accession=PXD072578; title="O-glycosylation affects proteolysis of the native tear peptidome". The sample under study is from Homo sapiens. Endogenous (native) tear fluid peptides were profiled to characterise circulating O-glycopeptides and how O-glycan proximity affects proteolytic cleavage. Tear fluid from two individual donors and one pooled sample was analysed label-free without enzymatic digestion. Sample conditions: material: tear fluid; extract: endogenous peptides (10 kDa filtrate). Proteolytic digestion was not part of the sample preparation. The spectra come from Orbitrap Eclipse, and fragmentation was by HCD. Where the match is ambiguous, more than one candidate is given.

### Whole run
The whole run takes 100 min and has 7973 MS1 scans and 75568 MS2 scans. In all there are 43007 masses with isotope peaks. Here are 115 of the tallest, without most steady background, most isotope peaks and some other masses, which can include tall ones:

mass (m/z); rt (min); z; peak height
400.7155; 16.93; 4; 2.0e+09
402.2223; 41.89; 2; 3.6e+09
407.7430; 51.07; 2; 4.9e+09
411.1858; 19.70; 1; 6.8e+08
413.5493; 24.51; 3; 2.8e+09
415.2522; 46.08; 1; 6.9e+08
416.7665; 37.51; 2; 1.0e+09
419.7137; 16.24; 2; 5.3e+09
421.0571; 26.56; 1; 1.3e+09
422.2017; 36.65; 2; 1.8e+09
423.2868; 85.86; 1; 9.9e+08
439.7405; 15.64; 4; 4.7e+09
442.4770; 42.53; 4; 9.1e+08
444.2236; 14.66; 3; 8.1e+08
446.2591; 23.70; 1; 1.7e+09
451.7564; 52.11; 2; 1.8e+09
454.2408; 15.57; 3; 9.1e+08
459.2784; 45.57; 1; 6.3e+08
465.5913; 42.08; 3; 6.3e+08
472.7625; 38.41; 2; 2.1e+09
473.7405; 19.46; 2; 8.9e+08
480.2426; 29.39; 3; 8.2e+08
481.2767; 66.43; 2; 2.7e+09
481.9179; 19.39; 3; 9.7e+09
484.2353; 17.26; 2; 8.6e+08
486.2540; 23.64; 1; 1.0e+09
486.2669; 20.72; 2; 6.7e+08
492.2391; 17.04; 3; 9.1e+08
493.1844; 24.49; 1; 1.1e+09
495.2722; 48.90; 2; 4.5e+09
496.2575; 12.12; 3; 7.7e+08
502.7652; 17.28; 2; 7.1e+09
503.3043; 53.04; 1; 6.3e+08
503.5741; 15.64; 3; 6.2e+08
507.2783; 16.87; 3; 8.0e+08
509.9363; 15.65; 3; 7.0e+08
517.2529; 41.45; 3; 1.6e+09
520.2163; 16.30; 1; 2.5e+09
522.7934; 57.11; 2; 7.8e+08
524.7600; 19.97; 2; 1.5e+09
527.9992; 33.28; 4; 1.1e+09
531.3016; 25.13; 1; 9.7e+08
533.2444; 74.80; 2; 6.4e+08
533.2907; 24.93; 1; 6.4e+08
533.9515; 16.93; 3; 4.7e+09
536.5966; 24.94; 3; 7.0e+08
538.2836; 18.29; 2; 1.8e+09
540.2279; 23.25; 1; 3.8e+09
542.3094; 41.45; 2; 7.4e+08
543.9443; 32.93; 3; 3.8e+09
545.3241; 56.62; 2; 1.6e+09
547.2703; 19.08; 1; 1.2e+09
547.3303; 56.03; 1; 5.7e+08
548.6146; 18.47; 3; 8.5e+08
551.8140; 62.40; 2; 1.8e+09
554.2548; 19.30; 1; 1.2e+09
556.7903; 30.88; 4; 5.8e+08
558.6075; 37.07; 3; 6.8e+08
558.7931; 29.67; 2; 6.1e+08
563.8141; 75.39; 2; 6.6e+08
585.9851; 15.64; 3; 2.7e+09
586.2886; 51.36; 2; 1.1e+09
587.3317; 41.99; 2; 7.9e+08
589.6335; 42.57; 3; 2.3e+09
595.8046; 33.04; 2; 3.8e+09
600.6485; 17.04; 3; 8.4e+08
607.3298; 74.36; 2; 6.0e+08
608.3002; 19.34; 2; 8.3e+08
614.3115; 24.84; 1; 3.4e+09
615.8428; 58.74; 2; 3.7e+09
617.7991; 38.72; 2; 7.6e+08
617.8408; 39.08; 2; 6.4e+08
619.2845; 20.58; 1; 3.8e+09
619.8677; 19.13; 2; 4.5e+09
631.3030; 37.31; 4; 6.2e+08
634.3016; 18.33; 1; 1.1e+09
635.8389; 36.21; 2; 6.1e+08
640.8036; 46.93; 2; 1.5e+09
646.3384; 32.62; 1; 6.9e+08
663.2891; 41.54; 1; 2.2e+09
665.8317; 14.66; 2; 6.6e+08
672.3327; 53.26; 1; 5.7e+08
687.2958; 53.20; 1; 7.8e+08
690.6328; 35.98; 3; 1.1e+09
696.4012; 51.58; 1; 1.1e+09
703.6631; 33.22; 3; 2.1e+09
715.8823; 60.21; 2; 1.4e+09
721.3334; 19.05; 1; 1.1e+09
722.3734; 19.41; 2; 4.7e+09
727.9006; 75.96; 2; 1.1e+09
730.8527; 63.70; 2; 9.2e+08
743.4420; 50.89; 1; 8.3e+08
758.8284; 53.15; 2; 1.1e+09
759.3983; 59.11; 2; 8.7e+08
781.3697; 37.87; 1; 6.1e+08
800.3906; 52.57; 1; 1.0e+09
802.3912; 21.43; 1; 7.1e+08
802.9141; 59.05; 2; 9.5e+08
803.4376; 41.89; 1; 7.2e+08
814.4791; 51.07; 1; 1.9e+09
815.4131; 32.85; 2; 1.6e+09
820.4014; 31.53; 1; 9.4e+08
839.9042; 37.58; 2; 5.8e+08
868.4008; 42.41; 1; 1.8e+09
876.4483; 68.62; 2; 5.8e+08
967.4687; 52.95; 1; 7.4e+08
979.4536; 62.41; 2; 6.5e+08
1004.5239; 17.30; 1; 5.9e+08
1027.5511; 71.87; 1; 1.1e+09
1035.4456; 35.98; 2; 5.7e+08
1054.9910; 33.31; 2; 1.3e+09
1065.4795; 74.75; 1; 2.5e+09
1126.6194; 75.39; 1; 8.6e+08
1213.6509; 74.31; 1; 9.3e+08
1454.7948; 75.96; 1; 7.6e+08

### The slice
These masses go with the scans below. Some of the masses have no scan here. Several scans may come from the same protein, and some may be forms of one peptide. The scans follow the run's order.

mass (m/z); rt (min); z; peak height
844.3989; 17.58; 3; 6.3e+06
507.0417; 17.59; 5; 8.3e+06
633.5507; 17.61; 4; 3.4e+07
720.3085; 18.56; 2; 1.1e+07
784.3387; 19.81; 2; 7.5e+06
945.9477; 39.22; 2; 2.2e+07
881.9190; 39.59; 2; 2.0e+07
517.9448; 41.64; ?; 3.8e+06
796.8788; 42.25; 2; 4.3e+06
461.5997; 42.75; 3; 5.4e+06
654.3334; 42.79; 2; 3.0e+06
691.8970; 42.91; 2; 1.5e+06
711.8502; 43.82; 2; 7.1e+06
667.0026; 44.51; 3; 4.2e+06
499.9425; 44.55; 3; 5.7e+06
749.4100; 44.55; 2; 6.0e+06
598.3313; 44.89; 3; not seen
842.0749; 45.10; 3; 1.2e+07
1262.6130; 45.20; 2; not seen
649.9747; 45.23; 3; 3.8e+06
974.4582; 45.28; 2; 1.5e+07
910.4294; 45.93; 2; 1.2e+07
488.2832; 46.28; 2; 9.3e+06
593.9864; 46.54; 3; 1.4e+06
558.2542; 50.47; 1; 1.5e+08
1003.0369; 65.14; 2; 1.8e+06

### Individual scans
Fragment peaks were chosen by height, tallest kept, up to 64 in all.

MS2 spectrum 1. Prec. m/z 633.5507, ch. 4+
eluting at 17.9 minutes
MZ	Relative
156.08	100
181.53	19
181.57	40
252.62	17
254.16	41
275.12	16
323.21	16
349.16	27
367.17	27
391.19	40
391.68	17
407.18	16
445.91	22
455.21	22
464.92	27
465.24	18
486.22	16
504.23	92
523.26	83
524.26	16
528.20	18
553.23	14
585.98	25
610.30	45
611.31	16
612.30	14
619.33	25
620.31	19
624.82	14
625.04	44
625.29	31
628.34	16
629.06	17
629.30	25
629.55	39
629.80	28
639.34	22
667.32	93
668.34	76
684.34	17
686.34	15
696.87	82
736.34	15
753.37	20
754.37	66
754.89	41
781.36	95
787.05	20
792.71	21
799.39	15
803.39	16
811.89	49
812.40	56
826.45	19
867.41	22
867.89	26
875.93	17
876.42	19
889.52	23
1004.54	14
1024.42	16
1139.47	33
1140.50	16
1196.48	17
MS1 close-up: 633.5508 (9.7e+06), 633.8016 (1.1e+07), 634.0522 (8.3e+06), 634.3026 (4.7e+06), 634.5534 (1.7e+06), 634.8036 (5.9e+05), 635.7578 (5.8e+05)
Shortlist:
1. RPPGDSGNQDDGPQQRPPKPGGHH: high, 99%
What each peak is: y1 156.08, y4 407.18, y5 504.23, y5 2+ 252.62, y8 826.45, y12 2+ 668.34, y12 3+ 445.91, y13 2+ 696.87, y13 3+ 464.92, y14 2+ 754.37, y15 2+ 811.89, y16 2+ 875.93, b2 254.16, b5 523.26, b6 610.30, b7 667.32, b8 781.36, b8 2+ 391.19, b9 2+ 455.21, b11 1139.47, b12 1196.48, b23 3+ 792.71, y2-H2O 275.12, y11-NH3 2+ 611.31, y15-NH3 2+ 803.39, y16-NH3 2+ 867.41, a8 753.37, precursor-NH3 4+ 629.30, internal-PPK 323.21, precursor-NH3 4+ isotope 629.55, precursor-NH3 4+ 2nd isotope 629.80, y15 2+ isotope 812.40

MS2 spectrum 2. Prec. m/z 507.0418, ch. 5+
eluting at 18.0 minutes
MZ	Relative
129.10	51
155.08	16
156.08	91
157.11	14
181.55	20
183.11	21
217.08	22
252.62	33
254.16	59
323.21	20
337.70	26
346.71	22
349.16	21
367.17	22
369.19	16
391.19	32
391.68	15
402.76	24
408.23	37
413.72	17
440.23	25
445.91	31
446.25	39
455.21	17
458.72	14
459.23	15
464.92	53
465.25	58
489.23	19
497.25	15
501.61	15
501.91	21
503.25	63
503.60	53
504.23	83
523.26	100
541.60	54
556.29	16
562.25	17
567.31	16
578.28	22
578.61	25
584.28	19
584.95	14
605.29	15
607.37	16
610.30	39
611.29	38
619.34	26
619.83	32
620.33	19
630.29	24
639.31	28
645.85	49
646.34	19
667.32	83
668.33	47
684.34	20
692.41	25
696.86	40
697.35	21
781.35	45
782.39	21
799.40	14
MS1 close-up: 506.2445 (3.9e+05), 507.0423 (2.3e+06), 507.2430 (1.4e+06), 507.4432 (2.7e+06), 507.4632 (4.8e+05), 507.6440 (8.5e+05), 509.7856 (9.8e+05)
Same neutral mass as scan 1, in a different charge state and at about the same time. Shared peaks include that scan's b8 2+, b9 2+, y1, y5, y5 2+, y12 3+, y13 2+ and y13 3+.
Shortlist:
1. RPPGDSGNQDDGPQQRPPKPGGHH: high, 99%
What each peak is: y1 156.08, y5 504.23, y5 2+ 252.62, y8 2+ 413.72, y11 2+ 619.83, y12 3+ 445.91, y13 2+ 696.86, y13 3+ 464.92, y14 3+ 503.25, y15 3+ 541.60, y16 3+ 584.28, b2 254.16, b4 408.23, b5 523.26, b6 610.30, b7 667.32, b8 781.35, b8 2+ 391.19, b9 2+ 455.21, internal-PG 155.08, internal-PGGH 349.16, y12 3+ isotope 446.25, y13 3+ isotope 465.25

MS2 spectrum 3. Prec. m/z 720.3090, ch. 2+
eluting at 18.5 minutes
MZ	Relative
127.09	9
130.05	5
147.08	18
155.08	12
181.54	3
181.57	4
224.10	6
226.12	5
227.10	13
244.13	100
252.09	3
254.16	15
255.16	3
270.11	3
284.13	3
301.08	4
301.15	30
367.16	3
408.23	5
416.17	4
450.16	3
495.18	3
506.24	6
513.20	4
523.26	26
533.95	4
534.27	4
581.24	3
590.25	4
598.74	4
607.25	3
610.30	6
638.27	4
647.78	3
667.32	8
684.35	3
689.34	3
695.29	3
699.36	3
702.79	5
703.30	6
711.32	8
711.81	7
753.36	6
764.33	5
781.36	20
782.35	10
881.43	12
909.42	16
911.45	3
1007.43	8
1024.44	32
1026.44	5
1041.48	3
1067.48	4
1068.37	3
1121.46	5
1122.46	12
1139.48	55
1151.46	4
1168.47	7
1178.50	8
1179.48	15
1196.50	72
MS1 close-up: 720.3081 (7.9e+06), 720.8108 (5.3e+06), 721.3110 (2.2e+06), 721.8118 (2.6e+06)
Compared with scan 2, the neutral mass is about 1091.57 Da lighter. Recurring here: that scan's b2, b4, b5, b6, b7 and b8.
Shortlist:
1. RPPGDSGNQDDGPQ: high, 99%
What each peak is: y1 147.08, y2 244.13, y3 301.15, y4 416.17, b2 254.16, b4 408.23, b5 523.26, b6 610.30, b7 667.32, b8 781.36, b9 909.42, b10 1024.44, b11 1139.48, b12 1196.50, b12 2+ 598.74, y1-NH3 130.05, y2-NH3 227.10, y3-NH3 284.13, y5-H2O 513.20, y12-H2O 1168.47, b5-NH3 506.24, b8-NH3 764.33, b10-NH3 1007.43, b11-H2O 1121.46, b11-NH3 1122.46, b12-H2O 1178.50, b12-NH3 1179.48, b13-H2O 2+ 638.27, a8 753.36, a9 881.43, precursor-H2O 2+ 711.32, precursor-NH3 2+ 711.81, internal-PG-CO 127.09, internal-PG 155.08, internal-PGD 270.11, internal-PPGD 367.16

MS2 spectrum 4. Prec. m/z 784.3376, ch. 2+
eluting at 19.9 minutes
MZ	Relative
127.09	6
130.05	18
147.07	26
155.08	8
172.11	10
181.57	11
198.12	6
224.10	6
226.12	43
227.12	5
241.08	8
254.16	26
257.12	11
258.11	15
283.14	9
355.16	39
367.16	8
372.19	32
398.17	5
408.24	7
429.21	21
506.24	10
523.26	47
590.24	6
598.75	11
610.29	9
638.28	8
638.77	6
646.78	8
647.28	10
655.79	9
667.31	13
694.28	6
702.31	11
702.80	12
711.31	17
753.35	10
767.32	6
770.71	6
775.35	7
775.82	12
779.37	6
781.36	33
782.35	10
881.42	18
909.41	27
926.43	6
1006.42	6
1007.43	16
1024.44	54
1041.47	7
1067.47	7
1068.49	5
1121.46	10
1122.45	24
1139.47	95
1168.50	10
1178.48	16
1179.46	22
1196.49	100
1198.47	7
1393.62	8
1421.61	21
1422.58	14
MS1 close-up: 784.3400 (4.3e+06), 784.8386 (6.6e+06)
Against scan 3, this peptide measures about 128.06 Da heavier. Shared peaks include that scan's b7, b8, b9, b10, b11, b12, b12 2+ and y1. Moved by the same mass: scan 3's y2 to 372.19 (y3 here), y3 to 429.21 (y4 here).
Shortlist:
1. RPPGDSGNQDDGPQQ: high, 99%
What each peak is: y1 147.07, y3 372.19, y4 429.21, b2 254.16, b4 408.24, b5 523.26, b6 610.29, b7 667.31, b8 781.36, b9 909.41, b10 1024.44, b11 1139.47, b12 1196.49, b12 2+ 598.75, b13 2+ 647.28, b14 1421.61, b14 2+ 711.31, y1-NH3 130.05, y2-H2O 257.12, y2-NH3 258.11, y3-NH3 355.16, b5-NH3 506.24, b10-H2O 1006.42, b10-NH3 1007.43, b11-H2O 1121.46, b11-NH3 1122.45, b12-H2O 1178.48, b12-NH3 1179.46, b12-NH3 2+ 590.24, b13-H2O 2+ 638.28, b13-NH3 2+ 638.77, b14-H2O 2+ 702.31, b14-NH3 2+ 702.80, a9 881.42, a12 1168.50, precursor-H2O 2+ 775.35, precursor-NH3 2+ 775.82, internal-PG-CO 127.09, internal-PG 155.08, internal-PQ 226.12, internal-GPQ 283.14, internal-DGPQ 398.17

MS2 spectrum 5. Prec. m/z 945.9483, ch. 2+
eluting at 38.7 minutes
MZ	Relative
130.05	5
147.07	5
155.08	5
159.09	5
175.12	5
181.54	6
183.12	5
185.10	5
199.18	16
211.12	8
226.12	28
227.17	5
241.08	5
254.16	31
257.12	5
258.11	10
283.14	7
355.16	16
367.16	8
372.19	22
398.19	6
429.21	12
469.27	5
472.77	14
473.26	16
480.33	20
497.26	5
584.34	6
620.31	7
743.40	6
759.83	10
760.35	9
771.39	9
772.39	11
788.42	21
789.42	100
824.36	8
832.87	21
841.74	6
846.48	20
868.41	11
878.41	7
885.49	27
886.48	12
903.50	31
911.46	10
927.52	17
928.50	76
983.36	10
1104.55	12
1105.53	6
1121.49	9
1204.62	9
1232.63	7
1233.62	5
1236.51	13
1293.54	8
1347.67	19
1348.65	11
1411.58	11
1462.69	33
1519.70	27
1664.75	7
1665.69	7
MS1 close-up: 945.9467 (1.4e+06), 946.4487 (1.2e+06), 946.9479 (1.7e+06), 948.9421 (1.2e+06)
Against scan 4, the neutral mass is about 323.22 Da heavier. Shared peaks include scan 4's y1, y3 and y4. Shifted by that mass: scan 4's b5 to 846.48 (b8 here), b9 to 1232.63 (b12 here), b10 to 1347.67 (b13 here), b11 to 1462.69 (b14 here), b12 to 1519.70 (b15 here).
Shortlist:
1. LLPRPPGDSGNQDDGPQQ: fairly high, 90%
What each peak is: y1 147.07, y3 372.19, y4 429.21, y14 1411.58, y16 1664.75, y16 2+ 832.87, b2 227.17, b4 480.33, b8 846.48, b12 1232.63, b13 1347.67, b14 1462.69, b15 1519.70, b15 2+ 760.35, y1-NH3 130.05, y2-H2O 257.12, y3-NH3 355.16, y16-NH3 2+ 824.36, a2 199.18, internal-GPQ 283.14, internal-PPGD 367.16

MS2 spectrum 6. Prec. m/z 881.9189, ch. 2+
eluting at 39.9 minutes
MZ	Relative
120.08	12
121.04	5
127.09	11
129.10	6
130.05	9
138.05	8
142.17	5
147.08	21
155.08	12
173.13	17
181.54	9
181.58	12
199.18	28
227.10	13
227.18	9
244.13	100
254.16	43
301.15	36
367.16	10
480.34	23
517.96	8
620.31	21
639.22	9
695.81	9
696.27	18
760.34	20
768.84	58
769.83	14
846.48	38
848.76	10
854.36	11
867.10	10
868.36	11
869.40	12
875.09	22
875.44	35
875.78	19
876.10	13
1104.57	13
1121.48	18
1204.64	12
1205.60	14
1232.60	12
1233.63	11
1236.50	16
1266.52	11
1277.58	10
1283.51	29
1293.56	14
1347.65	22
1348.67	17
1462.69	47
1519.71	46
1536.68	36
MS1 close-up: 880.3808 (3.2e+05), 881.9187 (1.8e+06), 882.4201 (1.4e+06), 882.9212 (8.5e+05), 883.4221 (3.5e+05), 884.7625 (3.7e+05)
Against scan 5, this peptide measures about 128.06 Da lighter. Recurring here: scan 5's b2, b4, b8, b13, b14, b15 and y1. Shifted by that mass: that scan's b12 to 1104.57 (b11 here), y3 to 244.13 (y2 here), y4 to 301.15 (y3 here), y14 to 1283.51 (y13 here), y16 to 1536.68 (y15 here).
Shortlist:
1. LLPRPPGDSGNQDDGPQ: high, 99%
What each peak is: y1 147.08, y2 244.13, y3 301.15, y13 1283.51, y15 1536.68, y15 2+ 768.84, b2 227.18, b4 480.34, b8 846.48, b11 1104.57, b13 1347.65, b14 1462.69, b15 1519.71, y1-NH3 130.05, y2-NH3 227.10, a2 199.18, internal-PG-CO 127.09, internal-PG 155.08, internal-PR 254.16, internal-PRPPGD 620.31

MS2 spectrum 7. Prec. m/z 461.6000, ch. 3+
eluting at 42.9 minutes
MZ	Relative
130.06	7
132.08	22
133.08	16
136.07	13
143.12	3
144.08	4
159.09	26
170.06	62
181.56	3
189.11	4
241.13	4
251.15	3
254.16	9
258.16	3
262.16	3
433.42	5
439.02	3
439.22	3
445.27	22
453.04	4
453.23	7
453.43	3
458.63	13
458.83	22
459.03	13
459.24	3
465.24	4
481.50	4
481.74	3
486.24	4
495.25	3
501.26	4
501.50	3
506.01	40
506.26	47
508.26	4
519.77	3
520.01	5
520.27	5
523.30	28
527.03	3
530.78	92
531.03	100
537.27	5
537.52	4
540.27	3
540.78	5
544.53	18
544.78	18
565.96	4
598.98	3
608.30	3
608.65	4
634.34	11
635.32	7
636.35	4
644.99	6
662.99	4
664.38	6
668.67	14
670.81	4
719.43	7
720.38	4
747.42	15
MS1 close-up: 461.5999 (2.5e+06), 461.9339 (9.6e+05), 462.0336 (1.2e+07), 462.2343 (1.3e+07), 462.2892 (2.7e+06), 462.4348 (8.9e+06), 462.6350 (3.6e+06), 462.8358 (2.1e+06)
Shortlist:
1. RPPPEGLLPRPPG: fairly high, 85%
What each peak is: y5 523.30, y5 2+ 262.16, b2 254.16, b6 634.34, b7 747.42, a7 719.43

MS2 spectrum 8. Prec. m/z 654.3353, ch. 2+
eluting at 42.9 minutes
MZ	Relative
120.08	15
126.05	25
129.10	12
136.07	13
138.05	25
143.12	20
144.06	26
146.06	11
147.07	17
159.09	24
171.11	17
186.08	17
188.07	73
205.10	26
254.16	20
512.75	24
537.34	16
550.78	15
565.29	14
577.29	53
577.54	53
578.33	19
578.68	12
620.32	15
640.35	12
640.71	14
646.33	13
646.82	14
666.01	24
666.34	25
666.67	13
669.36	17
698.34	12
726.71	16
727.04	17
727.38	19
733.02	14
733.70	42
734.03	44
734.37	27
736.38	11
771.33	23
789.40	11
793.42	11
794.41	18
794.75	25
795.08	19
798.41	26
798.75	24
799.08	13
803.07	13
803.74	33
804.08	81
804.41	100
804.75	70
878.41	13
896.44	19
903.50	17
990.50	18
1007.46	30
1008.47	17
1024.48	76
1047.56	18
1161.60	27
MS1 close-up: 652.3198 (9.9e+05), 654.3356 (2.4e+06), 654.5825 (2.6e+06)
Shortlist:
1. GLLPRPPGDSGNQ: high, 98%
What each peak is: y1 147.07, y8 771.33, y10 1024.48, y10 2+ 512.75, b2 171.11, b5 537.34, b9 903.50, b11 1047.56, b12 1161.60, y10-NH3 1007.46, a2 143.12

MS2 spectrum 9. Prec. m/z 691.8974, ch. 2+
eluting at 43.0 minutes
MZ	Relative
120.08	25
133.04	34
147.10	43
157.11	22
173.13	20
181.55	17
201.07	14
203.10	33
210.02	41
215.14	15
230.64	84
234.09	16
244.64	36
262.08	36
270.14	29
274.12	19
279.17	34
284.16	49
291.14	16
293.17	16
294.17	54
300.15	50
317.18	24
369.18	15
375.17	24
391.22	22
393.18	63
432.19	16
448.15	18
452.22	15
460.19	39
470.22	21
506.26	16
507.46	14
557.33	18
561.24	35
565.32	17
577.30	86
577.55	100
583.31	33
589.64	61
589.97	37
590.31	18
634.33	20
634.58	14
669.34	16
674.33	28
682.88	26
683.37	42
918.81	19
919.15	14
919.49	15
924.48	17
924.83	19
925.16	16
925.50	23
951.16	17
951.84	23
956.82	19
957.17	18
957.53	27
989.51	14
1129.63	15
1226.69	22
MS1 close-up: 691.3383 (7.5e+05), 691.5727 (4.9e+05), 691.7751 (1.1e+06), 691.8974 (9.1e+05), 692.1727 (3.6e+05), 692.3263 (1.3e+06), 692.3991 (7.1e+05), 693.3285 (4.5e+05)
Shortlist:
1. RPPPEGLLPRPPG: fairly high, 90%
What each peak is: y3 270.14, y11 1129.63, y11 2+ 565.32, y12 1226.69, b6 634.33, b9 957.53, b10 2+ 557.33, y5-NH3 506.26, precursor-H2O 2+ 682.88, precursor-NH3 2+ 683.37

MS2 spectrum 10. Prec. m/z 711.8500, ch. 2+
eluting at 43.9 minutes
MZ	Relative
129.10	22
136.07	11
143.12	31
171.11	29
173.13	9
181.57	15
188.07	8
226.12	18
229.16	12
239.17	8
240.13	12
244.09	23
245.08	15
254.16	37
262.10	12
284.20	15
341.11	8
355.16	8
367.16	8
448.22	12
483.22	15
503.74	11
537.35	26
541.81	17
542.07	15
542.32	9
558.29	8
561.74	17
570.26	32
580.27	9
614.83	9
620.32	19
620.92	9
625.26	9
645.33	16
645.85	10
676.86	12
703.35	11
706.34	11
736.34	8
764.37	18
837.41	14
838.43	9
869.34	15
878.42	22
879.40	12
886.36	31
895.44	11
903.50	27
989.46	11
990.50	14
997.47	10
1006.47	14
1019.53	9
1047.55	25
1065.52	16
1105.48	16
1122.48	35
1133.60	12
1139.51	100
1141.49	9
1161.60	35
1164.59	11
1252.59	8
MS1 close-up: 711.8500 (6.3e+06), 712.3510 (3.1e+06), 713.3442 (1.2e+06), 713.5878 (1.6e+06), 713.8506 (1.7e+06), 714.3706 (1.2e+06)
Relative to scan 8, this peptide measures about 115.03 Da heavier. The peaks in common include that scan's b2, b5, b9, b11 and b12. Shifted by that mass, divided by the ion's charge: that scan's y1 to 262.10 (y2 here), y8 to 886.36 (y9 here), y10 to 1139.51 (y11 here), y10 2+ to 570.26 (y11 2+ here).
Shortlist:
1. GLLPRPPGDSGNQD: high, 99%
What each peak is: y2 262.10, y9 886.36, y11 1139.51, y11 2+ 570.26, y12 1252.59, b2 171.11, b3 284.20, b5 537.35, b9 903.50, b11 1047.55, b12 1161.60, b13 2+ 645.33, y2-H2O 244.09, y2-NH3 245.08, y9-NH3 869.34, y11-NH3 1122.48, y11-NH3 2+ 561.74, a2 143.12, a12 1133.60, precursor-NH3 2+ 703.35, internal-PR 254.16, internal-PPGD 367.16, internal-PRPPGD 620.32

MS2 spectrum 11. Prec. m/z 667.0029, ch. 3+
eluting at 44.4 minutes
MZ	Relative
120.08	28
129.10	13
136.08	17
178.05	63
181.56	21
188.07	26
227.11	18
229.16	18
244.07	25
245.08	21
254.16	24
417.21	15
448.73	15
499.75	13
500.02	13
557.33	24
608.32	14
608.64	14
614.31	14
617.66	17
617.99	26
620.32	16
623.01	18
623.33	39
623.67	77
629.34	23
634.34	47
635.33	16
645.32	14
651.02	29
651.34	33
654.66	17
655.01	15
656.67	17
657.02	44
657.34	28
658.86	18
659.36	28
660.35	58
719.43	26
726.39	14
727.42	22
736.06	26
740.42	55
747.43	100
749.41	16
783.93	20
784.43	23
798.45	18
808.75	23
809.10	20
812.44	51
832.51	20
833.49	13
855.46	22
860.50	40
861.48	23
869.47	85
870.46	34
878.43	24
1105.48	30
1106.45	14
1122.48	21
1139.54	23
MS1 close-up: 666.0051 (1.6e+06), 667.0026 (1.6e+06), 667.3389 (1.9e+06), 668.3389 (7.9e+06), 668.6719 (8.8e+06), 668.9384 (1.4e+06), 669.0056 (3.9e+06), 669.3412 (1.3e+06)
Relative to scan 7, the neutral mass is about 616.21 Da heavier. Recurring here: that scan's b2, b6 and b7. Moved by the same mass: that scan's y5 to 1139.54 (y11 here).
Shortlist:
1. RPPPEGLLPRPPGDSGNQD: high, 99%
What each peak is: y11 1139.54, b2 254.16, b6 634.34, b7 747.43, b8 860.50, b10 2+ 557.33, b14 2+ 740.42, b15 2+ 783.93, b16 2+ 812.44, b17 2+ 869.47, y2-NH3 245.08, y11-NH3 1122.48, a7 719.43, internal-PRPPGD 620.32, b15 2+ isotope 784.43

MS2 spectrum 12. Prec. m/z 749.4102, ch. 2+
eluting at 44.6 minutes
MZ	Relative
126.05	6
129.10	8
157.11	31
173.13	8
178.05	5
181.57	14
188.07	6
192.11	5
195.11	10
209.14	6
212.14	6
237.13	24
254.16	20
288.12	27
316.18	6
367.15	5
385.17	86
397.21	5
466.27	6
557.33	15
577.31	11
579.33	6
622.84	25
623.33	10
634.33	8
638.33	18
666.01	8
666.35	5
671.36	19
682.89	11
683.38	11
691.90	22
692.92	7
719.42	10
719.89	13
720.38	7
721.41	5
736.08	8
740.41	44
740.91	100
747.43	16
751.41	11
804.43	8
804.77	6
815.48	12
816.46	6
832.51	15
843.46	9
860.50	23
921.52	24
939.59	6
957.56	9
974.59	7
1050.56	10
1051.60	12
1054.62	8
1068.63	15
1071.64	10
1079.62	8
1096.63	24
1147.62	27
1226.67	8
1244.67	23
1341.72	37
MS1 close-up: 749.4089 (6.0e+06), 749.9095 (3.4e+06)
Against scan 9, this peptide measures about 115.03 Da heavier. Recurring here: scan 9's b6 and b10 2+. Moved by the same mass, divided by the ion's charge: scan 9's y3 to 385.17 (y4 here), y11 to 1244.67 (y12 here), y11 2+ to 622.84 (y12 2+ here), y12 to 1341.72 (y13 here).
Shortlist:
1. RPPPEGLLPRPPGD: high, 99%
What each peak is: y3 288.12, y4 385.17, y6 638.33, y7 751.41, y9 921.52, y10 1050.56, y11 1147.62, y12 1244.67, y12 2+ 622.84, y13 1341.72, y13 2+ 671.36, b2 254.16, b5 577.31, b6 634.33, b7 747.43, b8 860.50, b9 957.56, b10 2+ 557.33, b13 2+ 682.89, y12-H2O 1226.67, b2-NH3 237.13, b8-NH3 843.46, b10-NH3 1096.63, a7 719.42, a8 832.51, precursor-H2O 2+ 740.41, precursor-NH3 2+ 740.91, internal-PP 195.11, internal-PEGL 397.21

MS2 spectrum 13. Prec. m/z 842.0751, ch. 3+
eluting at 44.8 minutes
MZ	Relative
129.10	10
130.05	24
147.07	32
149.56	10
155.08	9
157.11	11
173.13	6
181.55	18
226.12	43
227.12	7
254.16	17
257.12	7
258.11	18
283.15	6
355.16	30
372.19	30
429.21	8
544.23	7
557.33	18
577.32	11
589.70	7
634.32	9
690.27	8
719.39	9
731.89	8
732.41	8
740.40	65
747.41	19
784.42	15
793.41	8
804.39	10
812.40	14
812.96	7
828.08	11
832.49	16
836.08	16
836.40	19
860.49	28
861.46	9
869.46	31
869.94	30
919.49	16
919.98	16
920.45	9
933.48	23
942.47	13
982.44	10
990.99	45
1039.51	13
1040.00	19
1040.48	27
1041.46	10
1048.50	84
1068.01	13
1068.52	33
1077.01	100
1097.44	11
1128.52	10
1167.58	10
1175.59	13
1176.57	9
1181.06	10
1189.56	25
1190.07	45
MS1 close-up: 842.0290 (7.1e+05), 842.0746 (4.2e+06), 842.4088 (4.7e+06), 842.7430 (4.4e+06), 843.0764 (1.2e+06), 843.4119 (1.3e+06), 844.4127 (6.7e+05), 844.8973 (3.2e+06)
Compared with scan 11, this peptide measures about 525.22 Da heavier. The peaks in common include that scan's b2, b6, b7, b8, b10 2+, b14 2+ and b17 2+.
Shortlist:
1. RPPPEGLLPRPPGDSGNQDDGPQQ: high, 99%
What each peak is: y1 147.07, y3 372.19, y4 429.21, y5 544.23, b2 254.16, b6 634.32, b7 747.41, b8 860.49, b10 2+ 557.33, b14 2+ 740.40, b17 2+ 869.46, b18 2+ 933.48, b19 2+ 990.99, b20 2+ 1048.50, b21 2+ 1077.01, b23 2+ 1189.56, y1-NH3 130.05, y2-H2O 257.12, y2-NH3 258.11, y3-NH3 355.16, b14-NH3 2+ 731.89, b20-H2O 2+ 1039.51, b20-NH3 2+ 1040.00, b21-H2O 2+ 1068.01, b21-NH3 2+ 1068.52, b23-NH3 2+ 1181.06, precursor-H2O 3+ 836.08, precursor-NH3 3+ 836.40, internal-PG 155.08, internal-PQ 226.12, b23 2+ isotope 1190.07

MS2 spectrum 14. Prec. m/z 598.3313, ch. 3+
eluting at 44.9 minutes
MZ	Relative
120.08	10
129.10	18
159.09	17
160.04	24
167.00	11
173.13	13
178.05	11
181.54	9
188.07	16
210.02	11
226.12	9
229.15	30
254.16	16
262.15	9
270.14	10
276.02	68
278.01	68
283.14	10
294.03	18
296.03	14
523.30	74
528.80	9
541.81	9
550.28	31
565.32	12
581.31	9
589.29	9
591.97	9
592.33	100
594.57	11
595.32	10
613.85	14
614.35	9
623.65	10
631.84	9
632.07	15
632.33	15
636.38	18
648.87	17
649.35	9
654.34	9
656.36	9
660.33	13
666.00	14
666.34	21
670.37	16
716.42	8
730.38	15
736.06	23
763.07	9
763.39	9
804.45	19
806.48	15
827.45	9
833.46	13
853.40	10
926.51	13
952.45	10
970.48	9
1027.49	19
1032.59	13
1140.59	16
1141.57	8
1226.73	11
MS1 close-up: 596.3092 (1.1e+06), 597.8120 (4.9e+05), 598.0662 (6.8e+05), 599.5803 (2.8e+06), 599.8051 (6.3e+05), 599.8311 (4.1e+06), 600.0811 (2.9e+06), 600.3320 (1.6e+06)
Shortlist:
1. QGPQRPPPEGLLPRPPG: high, 99%
What each peak is: y3 270.14, y5 523.30, y5 2+ 262.15, y6 636.38, y8 806.48, y10 1032.59, y11 2+ 565.32, y12 2+ 613.85, y15 2+ 804.45, b3 283.14, b5-NH3 550.28, b9-NH3 970.48, b10-NH3 1027.49, b11-NH3 1140.59, precursor-H2O 3+ 592.33

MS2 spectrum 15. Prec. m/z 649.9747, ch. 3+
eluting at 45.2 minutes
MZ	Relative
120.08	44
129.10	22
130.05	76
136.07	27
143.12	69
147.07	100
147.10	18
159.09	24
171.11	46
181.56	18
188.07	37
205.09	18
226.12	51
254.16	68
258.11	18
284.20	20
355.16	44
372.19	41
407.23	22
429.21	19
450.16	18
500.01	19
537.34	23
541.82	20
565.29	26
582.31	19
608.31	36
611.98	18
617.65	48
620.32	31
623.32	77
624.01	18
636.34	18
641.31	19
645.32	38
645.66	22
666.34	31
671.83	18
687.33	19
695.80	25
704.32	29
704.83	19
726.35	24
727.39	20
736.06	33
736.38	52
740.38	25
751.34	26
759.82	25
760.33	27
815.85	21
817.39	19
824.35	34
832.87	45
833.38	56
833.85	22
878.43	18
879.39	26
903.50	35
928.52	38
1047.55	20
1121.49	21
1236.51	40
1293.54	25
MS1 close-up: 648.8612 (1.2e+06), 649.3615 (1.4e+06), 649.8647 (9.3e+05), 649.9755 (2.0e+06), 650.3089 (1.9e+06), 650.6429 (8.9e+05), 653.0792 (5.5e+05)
Relative to scan 5, this peptide measures about 57.02 Da heavier. The peaks in common include that scan's y1, y3, y4 and y16 2+. Shifted by that mass: scan 5's b2 to 284.20 (b3 here), b4 to 537.34 (b5 here), b8 to 903.50 (b9 here).
Shortlist:
1. GLLPRPPGDSGNQDDGPQQ: fairly high, 90%
What each peak is: y1 147.07, y3 372.19, y4 429.21, y16 2+ 832.87, b2 171.11, b3 284.20, b5 537.34, b9 903.50, b11 1047.55, b13 2+ 645.32, y1-NH3 130.05, y2-NH3 258.11, y3-NH3 355.16, y16-NH3 2+ 824.35, b13-H2O 2+ 636.34, b15-H2O 2+ 751.34, a2 143.12, y16 2+ isotope 833.38

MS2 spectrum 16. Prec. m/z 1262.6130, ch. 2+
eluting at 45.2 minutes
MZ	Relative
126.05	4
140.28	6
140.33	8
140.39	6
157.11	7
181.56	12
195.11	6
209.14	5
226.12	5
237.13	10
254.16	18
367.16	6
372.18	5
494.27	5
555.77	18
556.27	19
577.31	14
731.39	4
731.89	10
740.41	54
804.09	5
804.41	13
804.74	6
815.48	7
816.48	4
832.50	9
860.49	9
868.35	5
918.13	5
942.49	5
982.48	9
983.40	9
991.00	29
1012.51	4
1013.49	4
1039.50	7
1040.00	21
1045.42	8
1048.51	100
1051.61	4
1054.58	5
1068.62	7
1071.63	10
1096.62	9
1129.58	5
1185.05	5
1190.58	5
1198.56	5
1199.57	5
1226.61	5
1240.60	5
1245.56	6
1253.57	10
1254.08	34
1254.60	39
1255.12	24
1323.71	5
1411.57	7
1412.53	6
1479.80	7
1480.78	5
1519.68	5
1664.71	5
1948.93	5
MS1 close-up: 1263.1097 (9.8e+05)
Same neutral mass as scan 13, at another charge and at about the same time. Shared peaks include that scan's b2, b8, b14 2+, b19 2+, b20 2+ and y3.
Shortlist:
1. RPPPEGLLPRPPGDSGNQDDGPQQ: fairly high, 90%
What each peak is: y3 372.18, y10 1045.42, y14 1411.57, y16 1664.71, b2 254.16, b5 577.31, b8 860.49, b14 1479.80, b14 2+ 740.41, b19 2+ 991.00, b20 2+ 1048.51, b2-NH3 237.13, b10-NH3 1096.62, b14-H2O 2+ 731.39, b14-NH3 2+ 731.89, b19-NH3 2+ 982.48, b20-H2O 2+ 1039.50, b20-NH3 2+ 1040.00, a8 832.50, precursor-NH3 2+ 1254.08, internal-PP 195.11, internal-PQ 226.12, internal-PPGD 367.16

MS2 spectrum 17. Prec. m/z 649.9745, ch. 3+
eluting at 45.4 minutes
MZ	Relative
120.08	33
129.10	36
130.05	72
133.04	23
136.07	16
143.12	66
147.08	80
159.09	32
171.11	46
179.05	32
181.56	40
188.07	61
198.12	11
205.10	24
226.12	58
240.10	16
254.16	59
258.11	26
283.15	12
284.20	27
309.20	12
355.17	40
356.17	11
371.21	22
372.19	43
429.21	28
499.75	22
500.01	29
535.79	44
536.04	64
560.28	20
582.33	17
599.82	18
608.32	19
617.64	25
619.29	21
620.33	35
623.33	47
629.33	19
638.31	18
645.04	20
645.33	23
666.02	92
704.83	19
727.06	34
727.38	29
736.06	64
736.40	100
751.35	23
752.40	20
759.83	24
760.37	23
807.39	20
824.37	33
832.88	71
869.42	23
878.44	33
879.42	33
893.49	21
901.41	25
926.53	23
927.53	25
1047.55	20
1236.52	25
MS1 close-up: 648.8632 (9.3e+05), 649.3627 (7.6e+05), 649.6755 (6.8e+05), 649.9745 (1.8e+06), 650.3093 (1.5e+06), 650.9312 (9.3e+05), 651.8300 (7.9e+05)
The same precursor as scan 15 and at about the same time. The peaks in common include scan 15's b2, b3, b11, b13 2+, y1, y3, y4 and y16 2+.
Shortlist:
1. GLLPRPPGDSGNQDDGPQQ: fairly high, 90%
What each peak is: y1 147.08, y3 372.19, y4 429.21, y16 2+ 832.88, b2 171.11, b3 284.20, b11 1047.55, b13 2+ 645.33, b15 2+ 760.37, b18 2+ 901.41, y1-NH3 130.05, y2-NH3 258.11, y3-NH3 355.17, y16-NH3 2+ 824.37, b15-H2O 2+ 751.35, a2 143.12

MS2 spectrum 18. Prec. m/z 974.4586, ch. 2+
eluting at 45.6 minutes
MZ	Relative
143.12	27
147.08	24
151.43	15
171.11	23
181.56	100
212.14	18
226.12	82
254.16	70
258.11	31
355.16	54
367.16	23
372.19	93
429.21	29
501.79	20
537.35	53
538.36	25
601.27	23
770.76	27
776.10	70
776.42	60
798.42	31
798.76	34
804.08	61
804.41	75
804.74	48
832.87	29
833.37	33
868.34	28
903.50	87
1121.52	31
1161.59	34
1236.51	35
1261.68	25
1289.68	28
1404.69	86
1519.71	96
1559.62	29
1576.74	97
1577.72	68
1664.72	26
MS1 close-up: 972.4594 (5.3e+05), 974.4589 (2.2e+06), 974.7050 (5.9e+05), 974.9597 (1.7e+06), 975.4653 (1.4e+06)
The same neutral mass as scan 15, at another charge and at about the same time. Recurring here: that scan's b2, b5, b9, y1, y3, y4 and y16 2+.
Shortlist:
1. GLLPRPPGDSGNQDDGPQQ: high, 99%
What each peak is: y1 147.08, y3 372.19, y4 429.21, y16 1664.72, y16 2+ 832.87, b2 171.11, b5 537.35, b9 903.50, b12 1161.59, b13 1289.68, b14 1404.69, b15 1519.71, b16 1576.74, y2-NH3 258.11, y3-NH3 355.16, a2 143.12, internal-PQ 226.12, internal-PR 254.16, y16 2+ isotope 833.37

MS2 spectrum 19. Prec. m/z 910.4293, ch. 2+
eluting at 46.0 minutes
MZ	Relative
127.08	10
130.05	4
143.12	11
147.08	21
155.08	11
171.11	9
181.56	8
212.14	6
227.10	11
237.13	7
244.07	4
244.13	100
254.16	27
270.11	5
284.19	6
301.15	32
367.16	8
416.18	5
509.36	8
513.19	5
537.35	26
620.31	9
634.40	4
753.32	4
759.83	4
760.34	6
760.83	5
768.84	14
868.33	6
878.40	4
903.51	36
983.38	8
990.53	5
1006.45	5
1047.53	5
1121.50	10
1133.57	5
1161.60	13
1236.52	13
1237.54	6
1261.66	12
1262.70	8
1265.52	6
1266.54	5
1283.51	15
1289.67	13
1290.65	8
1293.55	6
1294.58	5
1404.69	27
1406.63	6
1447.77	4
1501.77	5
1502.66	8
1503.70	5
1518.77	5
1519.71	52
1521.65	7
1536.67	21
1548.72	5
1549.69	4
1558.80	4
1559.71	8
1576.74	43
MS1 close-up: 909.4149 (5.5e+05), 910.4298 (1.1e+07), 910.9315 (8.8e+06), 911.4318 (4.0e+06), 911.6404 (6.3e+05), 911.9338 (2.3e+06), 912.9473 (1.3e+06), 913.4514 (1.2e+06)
Relative to scan 6, this peptide measures about 57.02 Da heavier. The peaks in common include scan 6's y1, y2, y3, y13, y15 and y15 2+. Moved by the same mass: that scan's b2 to 284.19 (b3 here), b4 to 537.35 (b5 here), b8 to 903.51 (b9 here), b11 to 1161.60 (b12 here), b13 to 1404.69 (b14 here).
Shortlist:
1. GLLPRPPGDSGNQDDGPQ: high, 99%
What each peak is: y1 147.08, y2 244.13, y3 301.15, y4 416.18, y13 1283.51, y15 1536.67, y15 2+ 768.84, b2 171.11, b3 284.19, b5 537.35, b6 634.40, b9 903.51, b10 990.53, b12 1161.60, b13 1289.67, b14 1404.69, b15 1519.71, b16 1576.74, y1-NH3 130.05, y2-NH3 227.10, y5-H2O 513.19, y13-H2O 1265.52, y15-H2O 2+ 759.83, y15-NH3 2+ 760.34, b15-NH3 1502.66, b16-NH3 1559.71, a2 143.12, a13 1261.66, internal-PG-CO 127.08, internal-PG 155.08, internal-PR 254.16, internal-PGD 270.11, internal-PRPPGD 620.31

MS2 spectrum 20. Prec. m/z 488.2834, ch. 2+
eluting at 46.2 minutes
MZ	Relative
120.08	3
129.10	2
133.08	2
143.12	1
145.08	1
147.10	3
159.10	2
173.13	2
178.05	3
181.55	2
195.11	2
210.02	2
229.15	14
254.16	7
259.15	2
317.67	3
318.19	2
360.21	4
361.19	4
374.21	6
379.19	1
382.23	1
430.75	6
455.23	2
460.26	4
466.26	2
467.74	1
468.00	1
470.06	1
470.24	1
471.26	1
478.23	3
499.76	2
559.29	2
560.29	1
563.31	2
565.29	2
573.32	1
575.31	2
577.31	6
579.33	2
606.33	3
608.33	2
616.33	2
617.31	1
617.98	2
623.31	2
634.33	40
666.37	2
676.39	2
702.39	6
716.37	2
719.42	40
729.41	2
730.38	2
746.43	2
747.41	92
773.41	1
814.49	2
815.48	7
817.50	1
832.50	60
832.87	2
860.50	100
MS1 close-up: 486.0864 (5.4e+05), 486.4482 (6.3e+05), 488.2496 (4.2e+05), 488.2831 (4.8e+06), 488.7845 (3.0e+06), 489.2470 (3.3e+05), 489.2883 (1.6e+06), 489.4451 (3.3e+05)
Relative to scan 7, this peptide measures about 407.23 Da lighter. Recurring here: that scan's b2, b6 and b7.
Shortlist:
1. RPPPEGLLP: fairly high, 90%
What each peak is: y2 229.15, b2 254.16, b5 577.31, b6 634.33, b6 2+ 317.67, b7 747.41, b7 2+ 374.21, b8 860.50, b8 2+ 430.75, b5-H2O 559.29, b5-NH3 560.29, b6-NH3 617.31, b7-NH3 730.38, a6 606.33, a7 719.42, a8 832.50

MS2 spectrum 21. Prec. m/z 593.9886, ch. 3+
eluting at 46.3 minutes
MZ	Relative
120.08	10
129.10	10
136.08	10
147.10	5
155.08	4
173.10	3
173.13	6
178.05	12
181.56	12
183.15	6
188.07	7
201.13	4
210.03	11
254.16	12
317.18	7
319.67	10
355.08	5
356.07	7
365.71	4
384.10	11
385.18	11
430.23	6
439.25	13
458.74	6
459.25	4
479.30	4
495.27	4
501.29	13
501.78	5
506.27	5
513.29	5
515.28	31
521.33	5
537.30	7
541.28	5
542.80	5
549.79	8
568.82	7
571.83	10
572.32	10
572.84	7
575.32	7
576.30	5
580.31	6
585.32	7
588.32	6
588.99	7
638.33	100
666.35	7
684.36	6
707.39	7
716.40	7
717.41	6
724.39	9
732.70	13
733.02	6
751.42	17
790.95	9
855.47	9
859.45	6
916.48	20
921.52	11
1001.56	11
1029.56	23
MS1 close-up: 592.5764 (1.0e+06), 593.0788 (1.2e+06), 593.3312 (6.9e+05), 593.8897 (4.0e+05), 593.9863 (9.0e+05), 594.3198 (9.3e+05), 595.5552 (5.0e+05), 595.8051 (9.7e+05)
Against scan 12, the neutral mass is about 282.14 Da heavier. Shared peaks include scan 12's y4, y6, y7 and y9. Moved by the same mass: scan 12's b5 to 859.45 (b8 here), b6 to 916.48 (b9 here), b7 to 1029.56 (b10 here).
Shortlist:
1. GPQRPPPEGLLPRPPGD: high, 99%
What each peak is: y4 385.18, y5 541.28, y6 638.33, y6 2+ 319.67, y7 751.42, y9 921.52, b2 155.08, b4 439.25, b6 2+ 317.18, b7 2+ 365.71, b8 859.45, b8 2+ 430.23, b9 916.48, b9 2+ 458.74, b10 1029.56, b10 2+ 515.28, b11 2+ 571.83, b10-H2O 2+ 506.27, a10 1001.56, precursor-NH3 3+ 588.32, internal-RP 254.16

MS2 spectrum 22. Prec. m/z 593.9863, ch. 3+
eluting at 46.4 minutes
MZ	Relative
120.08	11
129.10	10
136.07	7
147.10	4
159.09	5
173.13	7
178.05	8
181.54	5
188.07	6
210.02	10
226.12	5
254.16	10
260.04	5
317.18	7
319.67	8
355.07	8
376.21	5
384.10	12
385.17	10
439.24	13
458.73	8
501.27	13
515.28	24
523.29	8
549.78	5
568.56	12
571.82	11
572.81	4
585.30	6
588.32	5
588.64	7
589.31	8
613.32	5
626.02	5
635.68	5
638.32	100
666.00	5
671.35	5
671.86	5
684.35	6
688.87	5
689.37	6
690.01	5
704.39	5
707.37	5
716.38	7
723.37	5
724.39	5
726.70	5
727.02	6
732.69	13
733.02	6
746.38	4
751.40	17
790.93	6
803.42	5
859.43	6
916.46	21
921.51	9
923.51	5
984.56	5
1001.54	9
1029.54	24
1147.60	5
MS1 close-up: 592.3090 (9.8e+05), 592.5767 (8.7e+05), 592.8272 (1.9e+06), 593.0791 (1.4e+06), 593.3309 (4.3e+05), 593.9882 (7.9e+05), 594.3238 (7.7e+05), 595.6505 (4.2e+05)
The same precursor as scan 21 and at about the same time. Shared peaks include scan 21's b10, b10 2+, b11 2+, y4, y6, y6 2+, y7 and y9.
Shortlist:
1. GPQRPPPEGLLPRPPGD: fairly high, 90%
What each peak is: y4 385.17, y6 638.32, y6 2+ 319.67, y7 751.40, y7 2+ 376.21, y9 921.51, y11 1147.60, b4 439.24, b6 2+ 317.18, b8 859.43, b9 916.46, b9 2+ 458.73, b10 1029.54, b10 2+ 515.28, b11 2+ 571.82, precursor-NH3 3+ 588.32, internal-PQ 226.12, internal-RP 254.16

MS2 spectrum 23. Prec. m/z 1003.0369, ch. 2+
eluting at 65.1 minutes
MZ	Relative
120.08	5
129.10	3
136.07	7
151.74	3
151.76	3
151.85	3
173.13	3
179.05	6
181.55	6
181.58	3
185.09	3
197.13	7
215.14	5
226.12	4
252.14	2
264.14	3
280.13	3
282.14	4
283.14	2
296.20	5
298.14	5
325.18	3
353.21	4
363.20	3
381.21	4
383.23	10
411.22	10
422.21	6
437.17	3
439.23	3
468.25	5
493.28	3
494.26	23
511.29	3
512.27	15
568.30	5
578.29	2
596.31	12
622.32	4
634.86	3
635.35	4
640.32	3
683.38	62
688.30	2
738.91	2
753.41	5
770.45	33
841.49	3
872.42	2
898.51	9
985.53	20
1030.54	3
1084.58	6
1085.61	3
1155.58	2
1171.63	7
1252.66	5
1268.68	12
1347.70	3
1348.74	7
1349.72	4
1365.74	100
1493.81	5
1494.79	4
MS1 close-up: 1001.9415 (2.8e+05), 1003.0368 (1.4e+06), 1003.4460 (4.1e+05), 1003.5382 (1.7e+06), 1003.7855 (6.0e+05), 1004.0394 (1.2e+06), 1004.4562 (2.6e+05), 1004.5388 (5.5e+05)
Shortlist:
1. (pyro)-QSVLTQPPSVSGAPGQRVTI: high, 99%
What each peak is: y7 770.45, y8 841.49, y9 898.51, y10 985.53, y10 2+ 493.28, y12 1171.63, y13 1268.68, y13 2+ 634.86, y14 1365.74, y14 2+ 683.38, y15 1493.81, b3 298.14, b4 411.22, b5 512.27, b6 640.32, y2-H2O 215.14, y7-NH3 753.41, y14-NH3 1348.74, y15-NH3 2+ 738.91, b3-H2O 280.13, b5-H2O 494.26, b6-H2O 622.32, a4 383.23, internal-PS 185.09, internal-QP 226.12, internal-PPS-H2O 264.14, internal-PPS 282.14, internal-PGQ 283.14, internal-PPSVS 468.25

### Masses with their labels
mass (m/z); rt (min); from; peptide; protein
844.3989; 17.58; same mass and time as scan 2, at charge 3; RPPGDSGNQDDGPQQRPPKPGGHH; PRR4
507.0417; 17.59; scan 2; RPPGDSGNQDDGPQQRPPKPGGHH; PRR4
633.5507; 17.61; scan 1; RPPGDSGNQDDGPQQRPPKPGGHH; PRR4
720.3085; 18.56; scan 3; RPPGDSGNQDDGPQ; PRR4
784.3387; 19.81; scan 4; RPPGDSGNQDDGPQQ; PRR4
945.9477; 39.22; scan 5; LLPRPPGDSGNQDDGPQQ; PRR4
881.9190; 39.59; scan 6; LLPRPPGDSGNQDDGPQ; PRR4
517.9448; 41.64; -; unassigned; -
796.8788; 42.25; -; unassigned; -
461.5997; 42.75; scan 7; RPPPEGLLPRPPG; PRR4
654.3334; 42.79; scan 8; GLLPRPPGDSGNQ; PRR4
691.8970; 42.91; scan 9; RPPPEGLLPRPPG; PRR4
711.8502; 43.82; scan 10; GLLPRPPGDSGNQD; PRR4
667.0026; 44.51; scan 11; RPPPEGLLPRPPGDSGNQD; PRR4
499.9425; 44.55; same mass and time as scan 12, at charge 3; RPPPEGLLPRPPGD; PRR4
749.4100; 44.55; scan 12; RPPPEGLLPRPPGD; PRR4
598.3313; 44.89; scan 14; QGPQRPPPEGLLPRPPG; PRR4
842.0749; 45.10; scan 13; RPPPEGLLPRPPGDSGNQDDGPQQ; PRR4
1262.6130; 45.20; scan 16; RPPPEGLLPRPPGDSGNQDDGPQQ; PRR4
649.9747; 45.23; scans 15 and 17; GLLPRPPGDSGNQDDGPQQ; PRR4
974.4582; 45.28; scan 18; GLLPRPPGDSGNQDDGPQQ; PRR4
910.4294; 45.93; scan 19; GLLPRPPGDSGNQDDGPQ; PRR4
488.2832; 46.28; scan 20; RPPPEGLLP; PRR4
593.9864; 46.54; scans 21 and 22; GPQRPPPEGLLPRPPGD; PRR4
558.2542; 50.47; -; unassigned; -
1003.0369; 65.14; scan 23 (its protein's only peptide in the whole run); (pyro)-QSVLTQPPSVSGAPGQRVTI; IGLV1-40 (or a close relative) (rests on one peptide)

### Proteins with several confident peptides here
- Scans 1, 2, 3, 4, 5, 6, 7, 8, 9, 10, 11, 12, 13, 14, 15, 16, 17, 18, 19, 20, 21 and 22: 16 peptides of Proline-rich protein 4 (PRR4, Q16378). These scans cover residues 44-80 of its 134 residues.